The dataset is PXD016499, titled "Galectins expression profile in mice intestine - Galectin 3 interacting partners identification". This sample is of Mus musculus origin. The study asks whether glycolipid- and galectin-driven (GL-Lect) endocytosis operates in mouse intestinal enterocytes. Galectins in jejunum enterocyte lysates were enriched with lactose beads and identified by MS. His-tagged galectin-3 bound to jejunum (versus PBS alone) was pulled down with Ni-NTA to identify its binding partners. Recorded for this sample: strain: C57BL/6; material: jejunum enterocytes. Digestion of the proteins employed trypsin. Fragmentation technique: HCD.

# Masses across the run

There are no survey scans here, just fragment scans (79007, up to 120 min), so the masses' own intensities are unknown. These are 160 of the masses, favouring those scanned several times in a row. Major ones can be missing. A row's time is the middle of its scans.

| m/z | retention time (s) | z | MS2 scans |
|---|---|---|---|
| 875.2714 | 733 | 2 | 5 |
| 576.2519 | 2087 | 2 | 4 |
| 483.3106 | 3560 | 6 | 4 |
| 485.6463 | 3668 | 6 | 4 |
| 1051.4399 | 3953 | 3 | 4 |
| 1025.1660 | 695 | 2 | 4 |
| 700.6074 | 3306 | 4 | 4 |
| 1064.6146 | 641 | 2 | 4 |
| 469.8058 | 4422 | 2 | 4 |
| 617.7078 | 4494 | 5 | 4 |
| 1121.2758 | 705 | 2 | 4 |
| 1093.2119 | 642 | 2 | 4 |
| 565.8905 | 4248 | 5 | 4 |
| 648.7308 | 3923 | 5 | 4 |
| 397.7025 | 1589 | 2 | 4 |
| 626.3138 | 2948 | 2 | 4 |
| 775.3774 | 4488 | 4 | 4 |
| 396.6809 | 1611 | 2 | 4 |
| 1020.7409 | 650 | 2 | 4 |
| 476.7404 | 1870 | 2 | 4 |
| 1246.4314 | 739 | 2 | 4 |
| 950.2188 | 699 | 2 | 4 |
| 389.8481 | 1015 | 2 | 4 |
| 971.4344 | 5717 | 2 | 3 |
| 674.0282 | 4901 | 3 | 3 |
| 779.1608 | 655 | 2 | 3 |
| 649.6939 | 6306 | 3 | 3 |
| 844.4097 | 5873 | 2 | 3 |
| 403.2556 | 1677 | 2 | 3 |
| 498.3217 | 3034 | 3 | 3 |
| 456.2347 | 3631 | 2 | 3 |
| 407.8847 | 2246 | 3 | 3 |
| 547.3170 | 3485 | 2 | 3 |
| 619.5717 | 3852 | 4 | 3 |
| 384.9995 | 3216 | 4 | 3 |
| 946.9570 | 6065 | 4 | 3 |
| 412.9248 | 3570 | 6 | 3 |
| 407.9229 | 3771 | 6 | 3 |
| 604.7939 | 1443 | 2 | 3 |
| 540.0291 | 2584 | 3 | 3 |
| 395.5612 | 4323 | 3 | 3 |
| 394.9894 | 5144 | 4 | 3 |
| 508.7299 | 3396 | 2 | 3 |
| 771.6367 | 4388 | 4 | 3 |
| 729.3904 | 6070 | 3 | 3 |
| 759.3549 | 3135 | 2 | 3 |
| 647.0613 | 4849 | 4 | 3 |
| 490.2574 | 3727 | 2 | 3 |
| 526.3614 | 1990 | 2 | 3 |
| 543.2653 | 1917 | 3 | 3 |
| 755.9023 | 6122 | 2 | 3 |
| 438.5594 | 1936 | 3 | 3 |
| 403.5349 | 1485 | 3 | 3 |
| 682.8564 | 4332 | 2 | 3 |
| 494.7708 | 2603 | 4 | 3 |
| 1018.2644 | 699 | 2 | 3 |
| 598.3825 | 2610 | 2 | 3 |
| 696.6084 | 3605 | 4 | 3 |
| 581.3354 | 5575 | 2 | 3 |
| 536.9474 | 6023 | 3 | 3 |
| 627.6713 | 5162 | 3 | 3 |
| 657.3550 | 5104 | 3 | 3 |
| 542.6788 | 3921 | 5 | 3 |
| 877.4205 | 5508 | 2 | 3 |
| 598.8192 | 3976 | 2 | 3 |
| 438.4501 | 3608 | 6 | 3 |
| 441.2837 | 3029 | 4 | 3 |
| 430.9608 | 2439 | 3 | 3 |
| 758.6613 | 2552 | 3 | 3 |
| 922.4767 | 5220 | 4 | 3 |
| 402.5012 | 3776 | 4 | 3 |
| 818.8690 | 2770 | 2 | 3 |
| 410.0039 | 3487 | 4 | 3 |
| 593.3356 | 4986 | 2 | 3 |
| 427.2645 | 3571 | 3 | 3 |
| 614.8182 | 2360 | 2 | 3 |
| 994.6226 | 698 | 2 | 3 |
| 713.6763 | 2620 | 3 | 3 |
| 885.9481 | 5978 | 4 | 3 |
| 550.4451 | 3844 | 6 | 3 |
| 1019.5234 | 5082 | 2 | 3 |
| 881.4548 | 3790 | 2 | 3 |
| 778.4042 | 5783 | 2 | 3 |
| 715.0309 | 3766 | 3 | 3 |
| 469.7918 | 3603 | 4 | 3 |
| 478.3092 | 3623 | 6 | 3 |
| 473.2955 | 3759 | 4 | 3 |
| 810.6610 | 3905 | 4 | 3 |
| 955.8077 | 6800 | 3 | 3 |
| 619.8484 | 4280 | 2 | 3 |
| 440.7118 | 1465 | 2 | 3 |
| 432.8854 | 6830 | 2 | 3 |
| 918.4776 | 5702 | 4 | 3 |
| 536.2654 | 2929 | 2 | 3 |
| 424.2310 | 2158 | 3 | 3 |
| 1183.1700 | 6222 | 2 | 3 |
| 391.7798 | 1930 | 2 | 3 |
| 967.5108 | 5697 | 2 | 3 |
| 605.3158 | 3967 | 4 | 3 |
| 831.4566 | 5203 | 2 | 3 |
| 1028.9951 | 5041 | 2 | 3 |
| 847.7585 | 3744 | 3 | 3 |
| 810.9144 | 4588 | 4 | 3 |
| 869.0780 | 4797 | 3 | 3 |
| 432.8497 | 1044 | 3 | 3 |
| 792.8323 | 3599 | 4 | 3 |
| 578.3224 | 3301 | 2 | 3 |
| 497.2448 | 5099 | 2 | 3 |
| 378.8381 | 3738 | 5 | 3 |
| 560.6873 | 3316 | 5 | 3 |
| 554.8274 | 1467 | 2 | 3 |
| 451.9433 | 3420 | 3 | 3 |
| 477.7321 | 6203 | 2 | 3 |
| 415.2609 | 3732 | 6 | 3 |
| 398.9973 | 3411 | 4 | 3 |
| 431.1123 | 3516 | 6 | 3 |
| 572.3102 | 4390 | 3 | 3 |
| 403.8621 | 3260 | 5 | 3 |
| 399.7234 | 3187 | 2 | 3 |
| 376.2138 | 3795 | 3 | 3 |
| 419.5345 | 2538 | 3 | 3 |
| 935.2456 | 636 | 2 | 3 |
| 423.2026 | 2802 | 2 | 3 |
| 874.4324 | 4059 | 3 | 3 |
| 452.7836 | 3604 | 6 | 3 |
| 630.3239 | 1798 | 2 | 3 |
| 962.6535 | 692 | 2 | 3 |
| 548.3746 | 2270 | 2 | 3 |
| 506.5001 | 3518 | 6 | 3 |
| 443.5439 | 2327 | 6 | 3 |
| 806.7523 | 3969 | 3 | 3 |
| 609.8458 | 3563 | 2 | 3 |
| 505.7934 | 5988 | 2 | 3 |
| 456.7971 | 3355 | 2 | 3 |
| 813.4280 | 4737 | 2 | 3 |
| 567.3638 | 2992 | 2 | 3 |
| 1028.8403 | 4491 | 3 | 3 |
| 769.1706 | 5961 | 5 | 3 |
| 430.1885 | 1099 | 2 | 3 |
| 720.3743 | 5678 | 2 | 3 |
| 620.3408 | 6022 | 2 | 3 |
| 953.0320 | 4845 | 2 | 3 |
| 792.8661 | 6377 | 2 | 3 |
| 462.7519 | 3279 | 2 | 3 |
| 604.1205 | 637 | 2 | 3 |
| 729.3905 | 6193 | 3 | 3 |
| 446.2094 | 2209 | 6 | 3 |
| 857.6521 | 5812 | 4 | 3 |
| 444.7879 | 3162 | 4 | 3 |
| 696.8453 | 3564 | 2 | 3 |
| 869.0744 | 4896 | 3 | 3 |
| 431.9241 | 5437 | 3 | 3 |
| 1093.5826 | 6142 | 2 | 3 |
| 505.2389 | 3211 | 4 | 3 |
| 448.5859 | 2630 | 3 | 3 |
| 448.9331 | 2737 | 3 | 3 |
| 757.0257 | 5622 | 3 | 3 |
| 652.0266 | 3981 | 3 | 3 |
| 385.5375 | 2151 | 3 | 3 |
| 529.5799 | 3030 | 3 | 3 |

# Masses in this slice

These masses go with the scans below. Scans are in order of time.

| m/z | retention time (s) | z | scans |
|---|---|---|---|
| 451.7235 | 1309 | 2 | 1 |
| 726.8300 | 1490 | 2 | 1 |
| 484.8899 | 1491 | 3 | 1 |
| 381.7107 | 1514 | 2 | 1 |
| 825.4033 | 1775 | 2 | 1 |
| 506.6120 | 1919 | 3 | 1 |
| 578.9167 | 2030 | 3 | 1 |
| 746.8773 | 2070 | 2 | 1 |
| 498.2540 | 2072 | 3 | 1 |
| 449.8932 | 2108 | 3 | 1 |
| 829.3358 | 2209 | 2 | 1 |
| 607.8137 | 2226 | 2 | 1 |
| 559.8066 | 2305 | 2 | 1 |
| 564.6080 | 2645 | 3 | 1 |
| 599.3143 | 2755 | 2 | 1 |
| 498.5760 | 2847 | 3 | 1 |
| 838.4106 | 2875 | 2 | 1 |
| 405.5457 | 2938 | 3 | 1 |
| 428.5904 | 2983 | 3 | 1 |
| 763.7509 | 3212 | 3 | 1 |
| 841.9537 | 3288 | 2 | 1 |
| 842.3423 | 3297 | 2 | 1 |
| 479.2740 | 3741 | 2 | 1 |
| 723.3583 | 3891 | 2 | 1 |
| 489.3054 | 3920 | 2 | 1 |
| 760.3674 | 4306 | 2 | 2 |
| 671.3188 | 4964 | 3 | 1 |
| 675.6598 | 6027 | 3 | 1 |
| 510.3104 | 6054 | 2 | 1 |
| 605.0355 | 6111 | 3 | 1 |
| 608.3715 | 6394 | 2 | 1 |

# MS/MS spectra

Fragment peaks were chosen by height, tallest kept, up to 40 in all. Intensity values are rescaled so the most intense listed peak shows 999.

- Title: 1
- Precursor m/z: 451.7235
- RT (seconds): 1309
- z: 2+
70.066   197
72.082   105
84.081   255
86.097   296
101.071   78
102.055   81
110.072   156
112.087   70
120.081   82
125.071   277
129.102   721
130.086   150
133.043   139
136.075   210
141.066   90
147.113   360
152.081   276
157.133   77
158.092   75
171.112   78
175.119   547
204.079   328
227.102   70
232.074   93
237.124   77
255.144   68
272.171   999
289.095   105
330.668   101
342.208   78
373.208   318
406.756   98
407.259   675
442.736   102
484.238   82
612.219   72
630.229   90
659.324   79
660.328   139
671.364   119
Leading candidate: C[Carbamidomethyl]AGIQPEK, probability 0.90
Identified fragments: Imm-P 70.066; Imm-K-NH3 84.081; Imm-L/I 86.097; Imm-Q 101.071; Imm-E 102.055; y1-H2O 129.102; y1-NH3 130.086; a1 133.043; y1 147.113; a2 204.079; b2 232.074; b3 289.095; y3 373.208; y4-NH3 484.238; y6 671.364

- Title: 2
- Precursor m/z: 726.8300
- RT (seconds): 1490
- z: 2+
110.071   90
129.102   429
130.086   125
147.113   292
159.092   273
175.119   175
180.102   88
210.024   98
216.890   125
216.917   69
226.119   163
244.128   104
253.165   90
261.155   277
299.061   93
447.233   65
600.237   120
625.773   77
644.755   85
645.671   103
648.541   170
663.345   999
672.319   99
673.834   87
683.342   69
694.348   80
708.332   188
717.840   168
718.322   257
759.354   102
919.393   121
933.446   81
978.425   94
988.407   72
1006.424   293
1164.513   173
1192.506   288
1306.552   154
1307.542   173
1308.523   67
Leading candidate: IRDESASC[Carbamidomethyl]SWNK, probability 0.99
Identified fragments: y1-H2O 129.102; y1-NH3 130.086; y1 147.113; Imm-W 159.092; y2-NH3 244.128; b2-NH3 253.165; y2 261.155; y3 447.233; b6 672.319; precursor-NH3++ 718.322; b7 759.354; b8 919.393; a9 978.425; b9-H2O 988.407; b9 1006.424; a10 1164.513; b10 1192.506; b11 1306.552

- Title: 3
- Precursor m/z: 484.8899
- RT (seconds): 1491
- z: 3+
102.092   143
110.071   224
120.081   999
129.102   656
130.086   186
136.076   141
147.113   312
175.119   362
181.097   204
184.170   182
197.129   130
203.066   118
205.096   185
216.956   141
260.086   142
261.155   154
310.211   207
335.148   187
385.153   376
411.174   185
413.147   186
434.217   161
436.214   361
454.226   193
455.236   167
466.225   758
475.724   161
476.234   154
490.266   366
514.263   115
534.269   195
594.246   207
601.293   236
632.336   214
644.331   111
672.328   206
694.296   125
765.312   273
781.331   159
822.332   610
The same neutral mass as scan 2, in a different charge state and at about the same time. Recurring here: that scan's b6, y1 and y2.
Leading candidate: IRDESASC[Carbamidomethyl]SWNK, probability 0.99
Identified fragments: y1-H2O 129.102; y1-NH3 130.086; y1 147.113; y2 261.155; b4 514.263; y4 534.269; b5 601.293; a6 644.331; b6 672.328; y5 694.296; y6 781.331

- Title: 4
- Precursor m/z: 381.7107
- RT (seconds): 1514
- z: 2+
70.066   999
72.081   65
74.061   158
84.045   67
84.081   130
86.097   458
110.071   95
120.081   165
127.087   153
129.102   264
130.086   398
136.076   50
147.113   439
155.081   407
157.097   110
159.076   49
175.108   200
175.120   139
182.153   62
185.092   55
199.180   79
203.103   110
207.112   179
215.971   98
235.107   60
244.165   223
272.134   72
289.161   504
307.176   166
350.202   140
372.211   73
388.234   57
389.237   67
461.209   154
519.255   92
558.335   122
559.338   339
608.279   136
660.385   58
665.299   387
Leading candidate: none found

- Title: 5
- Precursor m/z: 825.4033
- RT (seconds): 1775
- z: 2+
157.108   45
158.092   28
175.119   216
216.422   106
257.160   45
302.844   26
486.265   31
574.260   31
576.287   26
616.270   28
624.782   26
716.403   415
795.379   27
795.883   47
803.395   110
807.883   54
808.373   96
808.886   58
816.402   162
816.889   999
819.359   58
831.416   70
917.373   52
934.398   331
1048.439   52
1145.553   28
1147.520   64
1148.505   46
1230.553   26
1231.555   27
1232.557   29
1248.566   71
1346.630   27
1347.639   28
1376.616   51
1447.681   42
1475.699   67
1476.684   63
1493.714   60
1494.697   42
Leading candidate: RFNSANEDNVTQVR, probability 0.99
Identified fragments: y1-H2O 157.108; y1-NH3 158.092; y1 175.119; y2-NH3 257.160; y4-NH3 486.265; b10++ 574.260; b5 576.287; b11-NH3++ 616.270; b11++ 624.782; y6 716.403; precursor-H2O++ 816.402; precursor-NH3++ 816.889; b8-NH3 917.373; b8 934.398; b9 1048.439; y10 1145.553; b10 1147.520; b11-H2O 1230.553; b11-H2O iso1 1231.555; b11-H2O iso2 1232.557; b11 1248.566; y12 1346.630; y12 iso1 1347.639; b12 1376.616; a13 1447.681; b13 1475.699; y13-NH3 1476.684; y13 1493.714

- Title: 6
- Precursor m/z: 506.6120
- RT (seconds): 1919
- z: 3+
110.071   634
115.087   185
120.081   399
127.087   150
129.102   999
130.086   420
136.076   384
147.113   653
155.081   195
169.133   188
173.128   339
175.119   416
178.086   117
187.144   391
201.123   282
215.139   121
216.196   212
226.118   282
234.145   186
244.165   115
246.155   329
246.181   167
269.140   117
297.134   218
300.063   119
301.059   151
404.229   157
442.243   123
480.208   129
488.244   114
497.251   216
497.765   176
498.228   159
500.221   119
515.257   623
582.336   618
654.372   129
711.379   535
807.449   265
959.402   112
Leading candidate: SLRPQPQPVPGDAR, probability 0.90
Identified fragments: a2 173.128; y1 175.119; b2 201.123; y2 246.155; b7++ 404.229; y5-H2O 497.251; y5-NH3 498.228; y5 515.257; b5 582.336; y7 711.379; b7 807.449

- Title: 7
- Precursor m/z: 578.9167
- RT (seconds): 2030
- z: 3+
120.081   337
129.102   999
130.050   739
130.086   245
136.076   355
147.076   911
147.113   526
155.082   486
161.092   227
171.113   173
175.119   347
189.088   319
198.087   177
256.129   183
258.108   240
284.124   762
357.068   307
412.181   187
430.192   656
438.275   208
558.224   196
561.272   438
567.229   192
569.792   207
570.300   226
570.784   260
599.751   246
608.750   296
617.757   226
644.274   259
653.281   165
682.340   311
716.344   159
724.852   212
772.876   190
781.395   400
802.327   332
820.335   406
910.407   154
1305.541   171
Leading candidate: EFHHGPDPTDTAPGEQ, probability 0.90
Identified fragments: Imm-F 120.081; y1-NH3 130.050; y1 147.076; y2-H2O 258.108; int. PGE 284.124; y4-H2O 412.181; y4 430.192; b10-H2O++ 558.224; b10++ 567.229; b11-H2O++ 608.750; b11++ 617.757; b12-H2O++ 644.274; b12++ 653.281; b7-H2O 802.327; b7 820.335; b12 1305.541

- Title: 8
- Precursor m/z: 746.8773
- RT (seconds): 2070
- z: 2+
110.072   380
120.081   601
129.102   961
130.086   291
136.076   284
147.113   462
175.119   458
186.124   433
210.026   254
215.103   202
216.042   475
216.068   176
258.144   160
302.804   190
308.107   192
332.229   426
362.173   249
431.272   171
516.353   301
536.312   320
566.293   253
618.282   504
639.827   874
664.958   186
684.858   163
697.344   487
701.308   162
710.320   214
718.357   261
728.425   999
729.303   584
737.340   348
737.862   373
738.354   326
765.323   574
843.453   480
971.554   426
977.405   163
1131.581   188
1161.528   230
Leading candidate: VDFC[Carbamidomethyl]KDPDAIGKK, probability 0.99
Identified fragments: Imm-F 120.081; y1-H2O 129.102; y1-NH3 130.086; y1 147.113; int. GK 186.124; b2 215.103; int. FC[Carbamidomethyl] 308.107; y3 332.229; b3 362.173; y5 516.353; y10++ 566.293; y11++ 639.827; y12++ 697.344; y7 728.425; precursor-H2O++ 737.862; precursor-NH3++ 738.354; b6 765.323; y8 843.453; y9 971.554; b8 977.405; y10 1131.581; b10 1161.528

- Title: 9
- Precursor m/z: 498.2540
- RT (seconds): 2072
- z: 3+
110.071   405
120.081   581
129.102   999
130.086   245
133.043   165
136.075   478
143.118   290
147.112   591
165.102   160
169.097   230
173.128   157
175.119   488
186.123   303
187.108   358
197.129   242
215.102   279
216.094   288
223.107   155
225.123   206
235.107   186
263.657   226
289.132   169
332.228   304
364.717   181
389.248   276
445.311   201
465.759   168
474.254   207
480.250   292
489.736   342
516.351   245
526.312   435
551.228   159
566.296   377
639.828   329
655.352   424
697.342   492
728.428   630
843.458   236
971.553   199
Same neutral mass as scan 8, in a different charge state and at about the same time. The peaks in common include scan 8's y3, y5, y7, y8, y9, y10++, y11++ and y12++.
Leading candidate: VDFC[Carbamidomethyl]KDPDAIGKK, probability 0.99
Identified fragments: Imm-F 120.081; y1-H2O 129.102; y1-NH3 130.086; Imm-C(cam) 133.043; y1 147.112; int. GK 186.123; a2 187.108; b2 215.102; int. C[Carbamidomethyl]K 289.132; y3 332.228; y7++ 364.717; y4 445.311; y5 516.351; int. DFC[Carbamidomethyl]K 551.228; y10++ 566.296; y11++ 639.828; y12++ 697.342; y7 728.428; y8 843.458; y9 971.553

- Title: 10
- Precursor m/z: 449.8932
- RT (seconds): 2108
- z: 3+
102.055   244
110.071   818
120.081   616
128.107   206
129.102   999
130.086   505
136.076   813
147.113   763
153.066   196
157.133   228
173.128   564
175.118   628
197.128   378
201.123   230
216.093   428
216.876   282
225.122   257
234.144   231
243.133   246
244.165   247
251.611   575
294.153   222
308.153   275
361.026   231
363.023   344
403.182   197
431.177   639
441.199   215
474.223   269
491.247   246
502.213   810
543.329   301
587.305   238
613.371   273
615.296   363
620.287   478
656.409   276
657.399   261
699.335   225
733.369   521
Leading candidate: RDHALLEEQSK plus a sodium ion in place of a proton (+21.982 Da), site not determined, probability 0.90
Identified fragments: Imm-E 102.055; Imm-H 110.071; y1-H2O 129.102; y1-NH3 130.086; y1 147.113; b3++ 216.093; int. LE-H2O 225.122; y2 234.144; int. LE 243.133; b4++ 251.611; b5++ 308.153; a3 403.182; b3 431.177; y4-NH3 474.223; y4 491.247; b4 502.213; a5 587.305; b5 615.296; y5 620.287; y6 733.369

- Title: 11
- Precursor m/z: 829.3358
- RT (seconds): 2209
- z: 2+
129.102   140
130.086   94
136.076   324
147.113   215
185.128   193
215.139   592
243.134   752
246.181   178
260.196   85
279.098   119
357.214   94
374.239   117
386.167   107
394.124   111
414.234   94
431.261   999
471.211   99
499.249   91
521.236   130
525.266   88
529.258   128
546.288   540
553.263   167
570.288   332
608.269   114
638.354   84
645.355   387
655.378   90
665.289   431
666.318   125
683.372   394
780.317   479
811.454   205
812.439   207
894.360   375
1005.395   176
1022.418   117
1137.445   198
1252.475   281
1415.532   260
Leading candidate: IEYDDQNDGSC[Carbamidomethyl]DVK, probability 0.99
Identified fragments: y1-H2O 129.102; y1-NH3 130.086; Imm-Y 136.076; y1 147.113; a2 215.139; b2 243.134; y2 246.181; int. YD 279.098; int. YDD 394.124; y4 521.236; y5 608.269; y6 665.289; y7 780.317; y8 894.360; y9-NH3 1005.395; y9 1022.418; y11 1252.475; y12 1415.532

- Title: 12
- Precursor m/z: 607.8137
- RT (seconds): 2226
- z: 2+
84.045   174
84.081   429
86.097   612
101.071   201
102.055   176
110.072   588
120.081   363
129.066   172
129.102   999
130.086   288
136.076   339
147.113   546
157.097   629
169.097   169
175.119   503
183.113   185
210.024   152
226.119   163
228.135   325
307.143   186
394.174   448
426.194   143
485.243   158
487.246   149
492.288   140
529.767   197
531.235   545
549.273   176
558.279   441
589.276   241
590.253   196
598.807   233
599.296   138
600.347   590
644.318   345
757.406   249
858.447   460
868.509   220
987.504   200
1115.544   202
Leading candidate: VGAETLLHSC[Carbamidomethyl]K, probability 0.99
Identified fragments: Imm-E-H2O 84.045; Imm-K-NH3 84.081; Imm-L/I 86.097; int. GA-CO 101.071; Imm-E 102.055; Imm-H 110.072; int. GA 129.066; a2 129.102; y1-NH3 130.086; y1 147.113; b2 157.097; b3 228.135; y2 307.143; y3 394.174; y8-H2O++ 485.243; y9++ 529.767; y4 531.235; y10-H2O++ 549.273; y10++ 558.279; precursor-H2O++ 598.807; precursor-NH3++ 599.296; y5 644.318; y6 757.406; y7 858.447; y10 1115.544

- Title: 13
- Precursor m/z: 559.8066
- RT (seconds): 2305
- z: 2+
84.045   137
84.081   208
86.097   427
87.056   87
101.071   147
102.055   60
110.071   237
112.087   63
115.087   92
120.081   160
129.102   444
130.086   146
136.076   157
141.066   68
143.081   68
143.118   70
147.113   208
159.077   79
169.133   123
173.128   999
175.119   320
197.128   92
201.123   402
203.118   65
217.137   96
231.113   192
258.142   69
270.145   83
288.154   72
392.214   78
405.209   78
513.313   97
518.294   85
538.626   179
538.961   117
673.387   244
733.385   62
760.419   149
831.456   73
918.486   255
Leading candidate: SLSASPALGSTK, probability 0.99
Identified fragments: Imm-K-NH3 84.081; Imm-L/I 86.097; y1-H2O 129.102; y1-NH3 130.086; int. SA-H2O 141.066; y1 147.113; int. SA 159.077; a2 173.128; b2 201.123; int. LGS 258.142; b3-H2O 270.145; b3 288.154; y4 392.214; y7 673.387; y8 760.419; y9 831.456; y10 918.486

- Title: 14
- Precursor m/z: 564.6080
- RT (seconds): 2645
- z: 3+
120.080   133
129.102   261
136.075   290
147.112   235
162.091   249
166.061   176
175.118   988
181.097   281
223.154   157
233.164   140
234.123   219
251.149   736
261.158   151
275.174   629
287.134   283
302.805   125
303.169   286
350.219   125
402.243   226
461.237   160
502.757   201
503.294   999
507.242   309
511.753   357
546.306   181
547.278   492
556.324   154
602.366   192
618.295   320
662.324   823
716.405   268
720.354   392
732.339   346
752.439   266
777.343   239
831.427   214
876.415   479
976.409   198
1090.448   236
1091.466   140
Compared with scan 5, the neutral mass is about 42.01 Da heavier. Recurring here: that scan's y1 and y6. Shifted by that mass: scan 5's b5 to 618.295, b8 to 976.409, b9 to 1090.448.
Leading candidate: [Acetyl]-RFNSANEDNVTQVR, probability 0.60; alternatively something unlisted, probability 0.40
Identified fragments: Imm-F 120.080; y1 175.118; y3 402.243; y4 503.294; y5 602.366; b5 618.295; y6 716.405; b6 732.339; y7 831.427; b8 976.409; b9 1090.448

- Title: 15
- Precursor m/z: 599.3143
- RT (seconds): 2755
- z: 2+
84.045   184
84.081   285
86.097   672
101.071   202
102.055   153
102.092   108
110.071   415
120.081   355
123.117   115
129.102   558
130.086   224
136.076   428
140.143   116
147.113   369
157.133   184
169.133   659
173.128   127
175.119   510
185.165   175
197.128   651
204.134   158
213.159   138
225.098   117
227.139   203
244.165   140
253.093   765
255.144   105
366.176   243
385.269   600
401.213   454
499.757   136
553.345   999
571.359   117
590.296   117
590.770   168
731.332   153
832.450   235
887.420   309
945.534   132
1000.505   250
Leading candidate: DHLSSLLNNGK, probability 0.90
Identified fragments: Imm-K-NH3 84.081; Imm-L/I 86.097; Imm-H 110.071; y1-H2O 129.102; y1-NH3 130.086; y1 147.113; y2 204.134; a2 225.098; b2 253.093; b3 366.176; y8 832.450; y9 945.534

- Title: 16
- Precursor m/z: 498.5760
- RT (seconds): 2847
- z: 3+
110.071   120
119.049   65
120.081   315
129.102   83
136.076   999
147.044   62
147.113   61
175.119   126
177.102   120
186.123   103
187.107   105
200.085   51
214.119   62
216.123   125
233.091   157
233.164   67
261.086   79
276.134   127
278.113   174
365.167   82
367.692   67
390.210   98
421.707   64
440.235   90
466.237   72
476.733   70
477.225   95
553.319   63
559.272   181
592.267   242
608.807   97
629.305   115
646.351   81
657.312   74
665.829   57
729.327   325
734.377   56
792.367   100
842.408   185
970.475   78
Leading candidate: YNVFQIHSDSQR, probability 0.99
Identified fragments: Imm-H 110.071; Imm-F 120.081; Imm-Y 136.076; y1 175.119; int. NV-CO 186.123; int. NV 214.119; b2-NH3 261.086; int. FQ 276.134; b2 278.113; y6++ 365.167; y3 390.210; y7++ 421.707; int. QIHS 466.237; y8-H2O++ 476.733; y8-NH3++ 477.225; y9++ 559.272; y5 592.267; y10++ 608.807; y11-NH3++ 657.312; y11++ 665.829; y6 729.327; y7 842.408; y8 970.475

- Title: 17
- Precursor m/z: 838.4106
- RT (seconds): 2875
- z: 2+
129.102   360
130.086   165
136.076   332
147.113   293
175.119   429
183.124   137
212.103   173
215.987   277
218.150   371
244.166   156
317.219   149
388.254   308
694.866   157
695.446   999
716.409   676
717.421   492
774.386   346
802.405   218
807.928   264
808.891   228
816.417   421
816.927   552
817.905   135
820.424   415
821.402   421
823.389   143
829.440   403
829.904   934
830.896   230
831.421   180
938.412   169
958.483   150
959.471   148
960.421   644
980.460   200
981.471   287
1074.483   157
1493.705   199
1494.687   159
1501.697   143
Leading candidate: [Delta:H(2)C(2)]-RFNSANEDNVTQVR, probability 0.35; alternatively something unlisted, probability 0.65
Identified fragments: y1 175.119; b1 183.124; y6 716.409; precursor-NH3++ 829.904; y7 831.421; b8 960.421; y13 1493.705; b13 1501.697

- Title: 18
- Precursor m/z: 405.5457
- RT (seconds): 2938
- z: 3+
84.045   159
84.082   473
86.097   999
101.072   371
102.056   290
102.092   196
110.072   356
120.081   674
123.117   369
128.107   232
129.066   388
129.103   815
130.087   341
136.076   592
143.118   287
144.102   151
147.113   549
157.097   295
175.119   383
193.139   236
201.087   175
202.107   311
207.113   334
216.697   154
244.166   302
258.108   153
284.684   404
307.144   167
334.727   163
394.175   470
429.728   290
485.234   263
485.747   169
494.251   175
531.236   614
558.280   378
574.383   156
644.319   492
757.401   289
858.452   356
The same neutral mass as scan 12, in a different charge state, but 12 min later. Recurring here: scan 12's y1, y2, y3, y4, y5, y6, y7 and y10++.
Leading candidate: VGAETLLHSC[Carbamidomethyl]K, probability 0.99
Identified fragments: Imm-E-H2O 84.045; Imm-K-NH3 84.082; Imm-L/I 86.097; int. GA-CO 101.072; Imm-E 102.056; Imm-H 110.072; int. GA 129.066; a2 129.103; y1-NH3 130.087; y1 147.113; b2 157.097; int. AE 201.087; int. GAE 258.108; y2 307.144; y3 394.175; y7++ 429.728; y8++ 494.251; y4 531.236; y10++ 558.280; y5 644.319; y6 757.401; y7 858.452

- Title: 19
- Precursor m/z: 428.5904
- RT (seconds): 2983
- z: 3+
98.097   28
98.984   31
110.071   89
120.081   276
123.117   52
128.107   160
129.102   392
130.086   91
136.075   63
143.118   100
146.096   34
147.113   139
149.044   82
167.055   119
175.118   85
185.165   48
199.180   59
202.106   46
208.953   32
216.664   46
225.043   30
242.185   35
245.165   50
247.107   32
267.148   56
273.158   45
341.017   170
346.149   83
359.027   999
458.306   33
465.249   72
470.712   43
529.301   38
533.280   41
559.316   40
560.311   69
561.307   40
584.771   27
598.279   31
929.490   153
Leading candidate: ILKPTDENLLK, probability 0.90
Identified fragments: y1-H2O 129.102; y1-NH3 130.086; y1 147.113; a2 199.180; y2-H2O 242.185; y8++ 465.249; y9++ 529.301; y8 929.490

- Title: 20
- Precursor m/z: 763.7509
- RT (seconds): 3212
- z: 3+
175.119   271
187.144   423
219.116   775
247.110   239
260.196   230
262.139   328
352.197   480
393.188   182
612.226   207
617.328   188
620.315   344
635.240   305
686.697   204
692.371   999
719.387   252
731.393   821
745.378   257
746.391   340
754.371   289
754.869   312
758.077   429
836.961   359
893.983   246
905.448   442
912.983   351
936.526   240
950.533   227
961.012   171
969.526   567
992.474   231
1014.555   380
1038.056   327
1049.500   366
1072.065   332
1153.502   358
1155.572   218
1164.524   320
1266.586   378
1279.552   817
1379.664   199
Leading candidate: TIHLSSIRPPRLEGDNIQDK, probability 0.90
Identified fragments: a2 187.144; y2 262.139; b3 352.197; y5 617.328; y18+++ 692.371; precursor-NH3+++ 758.077; b15++ 836.961; b16++ 893.983; y16++ 912.983; b17++ 950.533; y17-NH3++ 961.012; y17++ 969.526; b18++ 1014.555; y18++ 1038.056; b19++ 1072.065

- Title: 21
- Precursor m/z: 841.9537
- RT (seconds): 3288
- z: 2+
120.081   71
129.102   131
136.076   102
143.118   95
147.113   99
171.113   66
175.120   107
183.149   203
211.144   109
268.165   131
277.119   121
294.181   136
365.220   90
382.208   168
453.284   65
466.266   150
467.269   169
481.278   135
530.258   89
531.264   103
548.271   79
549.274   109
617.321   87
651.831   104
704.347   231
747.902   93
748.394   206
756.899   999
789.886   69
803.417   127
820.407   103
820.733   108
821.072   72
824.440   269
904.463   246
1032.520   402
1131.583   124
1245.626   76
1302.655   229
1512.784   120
Leading candidate: AVPLGNVQTVSGHTFR, probability 0.99
Identified fragments: Imm-F 120.081; a2 143.118; b2 171.113; y1 175.120; int. PL-CO 183.149; int. PL 211.144; b3 268.165; int. PLGN 382.208; int. PLGNV 481.278; y5 617.321; y12++ 651.831; y6 704.347; y14++ 756.899; y7 803.417; y8 904.463; y9 1032.520; y10 1131.583; y11 1245.626; y12 1302.655; y14 1512.784

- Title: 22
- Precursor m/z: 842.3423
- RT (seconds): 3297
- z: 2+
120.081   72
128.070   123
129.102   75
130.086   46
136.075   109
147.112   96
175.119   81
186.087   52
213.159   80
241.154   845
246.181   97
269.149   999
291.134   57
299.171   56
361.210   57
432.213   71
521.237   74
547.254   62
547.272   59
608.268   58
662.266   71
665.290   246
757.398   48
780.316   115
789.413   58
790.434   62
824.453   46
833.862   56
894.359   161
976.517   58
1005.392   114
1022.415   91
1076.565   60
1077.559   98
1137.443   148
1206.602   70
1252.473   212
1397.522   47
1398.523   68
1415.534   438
Against scan 11, this peptide measures about 26.01 Da heavier. The peaks in common include that scan's y4, y5, y6, y7, y8, y9, y11 and y12. Moved by the same mass: scan 11's b2 to 269.149.
Leading candidate: [Delta:H(2)C(2)]-IEYDDQNDGSC[Carbamidomethyl]DVK, probability 0.75; alternatively something unlisted, probability 0.25
Identified fragments: y1-H2O 129.102; y1-NH3 130.086; Imm-Y 136.075; y1 147.112; a2 241.154; y2 246.181; b2 269.149; y3 361.210; b3 432.213; y4 521.237; y5 608.268; b5 662.266; y6 665.290; y7 780.316; y8 894.359; y9-NH3 1005.392; y9 1022.415; y10 1137.443; y11 1252.473; y12-H2O 1397.522; y12-H2O iso1 1398.523; y12 1415.534

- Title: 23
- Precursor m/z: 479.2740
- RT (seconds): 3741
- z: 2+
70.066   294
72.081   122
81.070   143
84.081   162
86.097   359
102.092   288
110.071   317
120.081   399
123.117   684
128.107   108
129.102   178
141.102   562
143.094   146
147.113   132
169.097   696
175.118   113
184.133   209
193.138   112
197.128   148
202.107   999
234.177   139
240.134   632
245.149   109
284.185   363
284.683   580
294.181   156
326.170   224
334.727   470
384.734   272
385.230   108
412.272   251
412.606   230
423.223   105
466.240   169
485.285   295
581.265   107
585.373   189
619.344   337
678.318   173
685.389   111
Leading candidate: [Delta:H(2)C(2)]-AAAVPVEFK, probability 0.80; alternatively something unlisted, probability 0.20
Identified fragments: Imm-P 70.066; Imm-V 72.081; Imm-K-NH3 84.081; Imm-F 120.081; y1-H2O 129.102; a2 141.102; y1 147.113; b2 169.097; b3 240.134; y2 294.181; int. PVE 326.170; y3 423.223; y5 619.344

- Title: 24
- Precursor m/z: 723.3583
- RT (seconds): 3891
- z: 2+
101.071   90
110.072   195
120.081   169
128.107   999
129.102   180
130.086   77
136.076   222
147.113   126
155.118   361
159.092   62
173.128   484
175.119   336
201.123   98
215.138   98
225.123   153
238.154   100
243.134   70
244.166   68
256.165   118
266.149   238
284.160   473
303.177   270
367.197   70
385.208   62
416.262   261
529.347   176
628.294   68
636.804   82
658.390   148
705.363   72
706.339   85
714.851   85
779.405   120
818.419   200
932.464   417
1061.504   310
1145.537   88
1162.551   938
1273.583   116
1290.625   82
Leading candidate: [Acetyl]-LQTENC[Carbamidomethyl]ELLQR, probability 0.85; alternatively something unlisted, probability 0.15
Identified fragments: Imm-Q 101.071; a1 128.107; y1 175.119; int. EL-CO 215.138; int. EL-H2O 225.123; int. EL 243.134; a2 256.165; b2-H2O 266.149; b2 284.160; y2 303.177; b3-H2O 367.197; b3 385.208; y3 416.262; y4 529.347; b5 628.294; y10-H2O++ 636.804; y5 658.390; precursor-NH3++ 714.851; y6 818.419; y7 932.464; y8 1061.504; y9-NH3 1145.537; y9 1162.551; y10-NH3 1273.583; y10 1290.625

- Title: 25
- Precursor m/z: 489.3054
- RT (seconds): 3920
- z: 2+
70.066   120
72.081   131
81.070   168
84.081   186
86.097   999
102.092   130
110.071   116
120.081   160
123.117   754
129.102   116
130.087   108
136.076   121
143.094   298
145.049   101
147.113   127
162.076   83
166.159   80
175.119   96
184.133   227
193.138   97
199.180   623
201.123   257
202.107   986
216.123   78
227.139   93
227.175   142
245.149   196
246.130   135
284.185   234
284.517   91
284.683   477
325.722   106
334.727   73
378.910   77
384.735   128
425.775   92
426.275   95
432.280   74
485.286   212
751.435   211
Leading candidate: LLGYVATLK, probability 0.90
Identified fragments: Imm-V 72.081; Imm-K-NH3 84.081; Imm-L/I 86.097; y1-H2O 129.102; y1-NH3 130.087; Imm-Y 136.076; y1 147.113; a2 199.180; b2 227.175; y4 432.280; y7 751.435

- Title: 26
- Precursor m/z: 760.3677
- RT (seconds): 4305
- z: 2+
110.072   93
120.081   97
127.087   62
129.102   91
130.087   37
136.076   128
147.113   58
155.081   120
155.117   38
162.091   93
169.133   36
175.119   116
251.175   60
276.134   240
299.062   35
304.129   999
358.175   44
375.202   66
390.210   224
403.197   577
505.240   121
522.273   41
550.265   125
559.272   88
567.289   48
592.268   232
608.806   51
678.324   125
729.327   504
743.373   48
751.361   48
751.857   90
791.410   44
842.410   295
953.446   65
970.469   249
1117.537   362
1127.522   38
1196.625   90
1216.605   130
Compared with scan 16, the neutral mass is about 26.01 Da heavier. Recurring here: scan 16's y1, y3, y5, y6, y7, y8, y9++ and y10++. Shifted by that mass: that scan's b2 to 304.129.
Leading candidate: [Delta:H(2)C(2)]-YNVFQIHSDSQR, probability 0.90
Identified fragments: Imm-H 110.072; Imm-F 120.081; Imm-Y 136.076; a1 162.091; y1 175.119; a2 276.134; b2 304.129; a3 375.202; y3 390.210; b3 403.197; y4 505.240; a4 522.273; b4 550.265; y9++ 559.272; y5 592.268; y10++ 608.806; b5 678.324; y6 729.327; precursor-H2O++ 751.361; precursor-NH3++ 751.857; b6 791.410; y7 842.410; y8-NH3 953.446; y8 970.469; y9 1117.537; y10 1216.605

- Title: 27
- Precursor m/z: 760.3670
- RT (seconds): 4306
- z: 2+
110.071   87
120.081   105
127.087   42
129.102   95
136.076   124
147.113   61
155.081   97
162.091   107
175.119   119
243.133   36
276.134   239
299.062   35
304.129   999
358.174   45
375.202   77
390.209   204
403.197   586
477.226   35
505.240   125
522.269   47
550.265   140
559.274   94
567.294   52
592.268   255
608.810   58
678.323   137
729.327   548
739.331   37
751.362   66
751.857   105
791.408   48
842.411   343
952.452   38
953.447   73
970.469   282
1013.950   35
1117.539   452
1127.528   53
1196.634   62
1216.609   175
The same precursor as scan 26 and at about the same time. Recurring here: scan 26's y5, y6, y7, y8, y9, y9++, y10 and y10++.
Leading candidate: [Delta:H(2)C(2)]-YNVFQIHSDSQR, probability 0.90
Identified fragments: Imm-H 110.071; Imm-F 120.081; Imm-Y 136.076; a1 162.091; y1 175.119; a2 276.134; b2 304.129; a3 375.202; y3 390.209; b3 403.197; y8-NH3++ 477.226; y4 505.240; a4 522.269; b4 550.265; y9++ 559.274; y5 592.268; y10++ 608.810; b5 678.323; y6 729.327; precursor-H2O++ 751.362; precursor-NH3++ 751.857; b6 791.408; y7 842.411; y8-H2O 952.452; y8-NH3 953.447; y8 970.469; y9 1117.539; y10 1216.609

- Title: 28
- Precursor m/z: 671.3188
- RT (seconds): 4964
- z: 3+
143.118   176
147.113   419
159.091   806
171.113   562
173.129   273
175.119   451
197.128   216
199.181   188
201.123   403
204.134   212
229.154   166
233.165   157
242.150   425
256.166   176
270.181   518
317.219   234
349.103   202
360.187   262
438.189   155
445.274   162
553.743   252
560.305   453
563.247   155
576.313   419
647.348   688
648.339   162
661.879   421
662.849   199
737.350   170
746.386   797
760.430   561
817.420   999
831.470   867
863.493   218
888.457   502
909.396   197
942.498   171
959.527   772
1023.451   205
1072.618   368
Leading candidate: WGGHWLGDNTAAWDQLGK, probability 0.99
Identified fragments: y1 147.113; Imm-W 159.091; y2 204.134; y3 317.219; b4 438.189; y4 445.274; b10-H2O++ 553.743; y5 560.305; b6 737.350; y6 746.386; y7 817.420; y8 888.457; b8 909.396; b9 1023.451
Likely also present: VAVLQALASTVNR, charge 2, m/z 671.40; its peaks: b2 171.113; y1 175.119; b3 270.181; y5 576.313; y6 647.348; y7 760.430; y8 831.470; y9 959.527; y10 1072.618

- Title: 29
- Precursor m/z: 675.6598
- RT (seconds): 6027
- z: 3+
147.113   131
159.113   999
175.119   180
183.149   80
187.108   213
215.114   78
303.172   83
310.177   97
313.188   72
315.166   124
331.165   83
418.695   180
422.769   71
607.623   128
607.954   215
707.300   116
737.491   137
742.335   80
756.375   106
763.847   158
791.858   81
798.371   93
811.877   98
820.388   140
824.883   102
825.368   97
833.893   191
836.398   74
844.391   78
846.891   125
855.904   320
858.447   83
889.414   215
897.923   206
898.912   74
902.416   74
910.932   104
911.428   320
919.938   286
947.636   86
Leading candidate: SVQALIADFQGTPTFTYK + a calcium ion in place of two protons (+37.947 Da) (site open), probability 0.40; alternatively something unlisted, probability 0.60
Identified fragments: y1 147.113; a2 159.113; b2 187.108; y2 310.177; int. QAL 313.188; b3 315.166; y12++ 707.300; y13++ 763.847; y14-NH3++ 811.877; y14++ 820.388; y15++ 855.904; y16-H2O++ 910.932; y16-NH3++ 911.428; y16++ 919.938

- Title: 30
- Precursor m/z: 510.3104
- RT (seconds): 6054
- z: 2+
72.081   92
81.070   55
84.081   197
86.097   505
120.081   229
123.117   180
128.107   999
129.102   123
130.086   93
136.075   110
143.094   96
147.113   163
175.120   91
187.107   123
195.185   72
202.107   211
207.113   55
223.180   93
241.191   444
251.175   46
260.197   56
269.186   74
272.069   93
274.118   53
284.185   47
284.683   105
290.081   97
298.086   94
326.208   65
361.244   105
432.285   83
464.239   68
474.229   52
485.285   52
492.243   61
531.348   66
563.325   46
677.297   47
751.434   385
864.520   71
Against scan 25, this peptide measures about 42.01 Da heavier. Shared peaks include that scan's y1, y4 and y7. Moved by the same mass: that scan's b2 to 269.186.
Leading candidate: [Acetyl]-LLGYVATLK, probability 0.85; alternatively something unlisted, probability 0.15
Identified fragments: Imm-V 72.081; Imm-K-NH3 84.081; Imm-L/I 86.097; a1 128.107; y1-H2O 129.102; y1-NH3 130.086; Imm-Y 136.075; y1 147.113; a2 241.191; b2-H2O 251.175; y2 260.197; b2 269.186; b3 326.208; y3 361.244; y4 432.285; y5 531.348; y7 751.434; y8 864.520

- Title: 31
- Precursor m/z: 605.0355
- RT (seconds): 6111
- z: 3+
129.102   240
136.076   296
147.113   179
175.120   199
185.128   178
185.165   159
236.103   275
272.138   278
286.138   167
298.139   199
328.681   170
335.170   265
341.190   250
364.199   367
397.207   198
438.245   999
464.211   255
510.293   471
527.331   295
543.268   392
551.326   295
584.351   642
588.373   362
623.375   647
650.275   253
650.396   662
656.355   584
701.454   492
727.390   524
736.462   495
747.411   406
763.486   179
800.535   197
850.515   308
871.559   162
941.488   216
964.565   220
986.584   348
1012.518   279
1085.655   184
Leading candidate: IPAEVLILNSIVLPH[Carbamidomethyl]K, probability 0.90
Identified fragments: y1-H2O 129.102; y1 147.113; int. PAE 298.139; y2 341.190; int. PAEV 397.207; y3 438.245; b5 510.293; y4 551.326; b6 623.375; y5 650.396; b7 736.462; y6 763.486; y7 850.515; y8 964.565

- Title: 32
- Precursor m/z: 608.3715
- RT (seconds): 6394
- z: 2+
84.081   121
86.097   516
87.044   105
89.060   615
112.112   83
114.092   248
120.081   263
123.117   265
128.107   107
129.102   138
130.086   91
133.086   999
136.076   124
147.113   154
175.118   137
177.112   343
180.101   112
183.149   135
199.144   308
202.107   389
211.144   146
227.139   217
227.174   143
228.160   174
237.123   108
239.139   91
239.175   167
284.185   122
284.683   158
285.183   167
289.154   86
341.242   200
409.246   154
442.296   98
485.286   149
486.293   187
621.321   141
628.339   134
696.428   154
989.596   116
Leading candidate: unidentified

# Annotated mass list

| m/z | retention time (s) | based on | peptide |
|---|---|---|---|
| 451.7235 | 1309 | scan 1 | C[Carbamidomethyl]AGIQPEK |
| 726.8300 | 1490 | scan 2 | IRDESASC[Carbamidomethyl]SWNK |
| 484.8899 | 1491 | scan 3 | IRDESASC[Carbamidomethyl]SWNK |
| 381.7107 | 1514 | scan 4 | unlabelled |
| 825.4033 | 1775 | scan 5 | RFNSANEDNVTQVR |
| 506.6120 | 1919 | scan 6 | SLRPQPQPVPGDAR |
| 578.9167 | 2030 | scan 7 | EFHHGPDPTDTAPGEQ |
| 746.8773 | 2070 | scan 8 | VDFC[Carbamidomethyl]KDPDAIGKK |
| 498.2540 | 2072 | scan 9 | VDFC[Carbamidomethyl]KDPDAIGKK |
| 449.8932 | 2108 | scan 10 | RDHALLEEQSK + a sodium ion in place of a proton (+21.982 Da) (site open) |
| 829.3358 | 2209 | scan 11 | IEYDDQNDGSC[Carbamidomethyl]DVK |
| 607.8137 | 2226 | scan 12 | VGAETLLHSC[Carbamidomethyl]K |
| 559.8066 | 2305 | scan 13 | SLSASPALGSTK |
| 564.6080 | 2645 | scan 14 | [Acetyl]-RFNSANEDNVTQVR (uncertain) |
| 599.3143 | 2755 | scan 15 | DHLSSLLNNGK |
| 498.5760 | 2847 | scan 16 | YNVFQIHSDSQR |
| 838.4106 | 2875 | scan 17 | [Delta:H(2)C(2)]-RFNSANEDNVTQVR (only a guess) |
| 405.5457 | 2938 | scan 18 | VGAETLLHSC[Carbamidomethyl]K |
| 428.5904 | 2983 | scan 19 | ILKPTDENLLK |
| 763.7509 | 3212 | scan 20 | TIHLSSIRPPRLEGDNIQDK |
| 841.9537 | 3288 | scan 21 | AVPLGNVQTVSGHTFR |
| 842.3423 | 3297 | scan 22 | [Delta:H(2)C(2)]-IEYDDQNDGSC[Carbamidomethyl]DVK (uncertain) |
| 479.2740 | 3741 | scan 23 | [Delta:H(2)C(2)]-AAAVPVEFK (uncertain) |
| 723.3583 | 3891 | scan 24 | [Acetyl]-LQTENC[Carbamidomethyl]ELLQR |
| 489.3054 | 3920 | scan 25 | LLGYVATLK |
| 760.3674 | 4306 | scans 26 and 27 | [Delta:H(2)C(2)]-YNVFQIHSDSQR |
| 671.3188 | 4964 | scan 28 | WGGHWLGDNTAAWDQLGK |
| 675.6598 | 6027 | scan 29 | SVQALIADFQGTPTFTYK with a calcium ion in place of two protons (+37.947 Da); the site is not settled (only a guess) |
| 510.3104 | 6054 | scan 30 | [Acetyl]-LLGYVATLK |
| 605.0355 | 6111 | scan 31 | IPAEVLILNSIVLPH[Carbamidomethyl]K |
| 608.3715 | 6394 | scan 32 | unlabelled |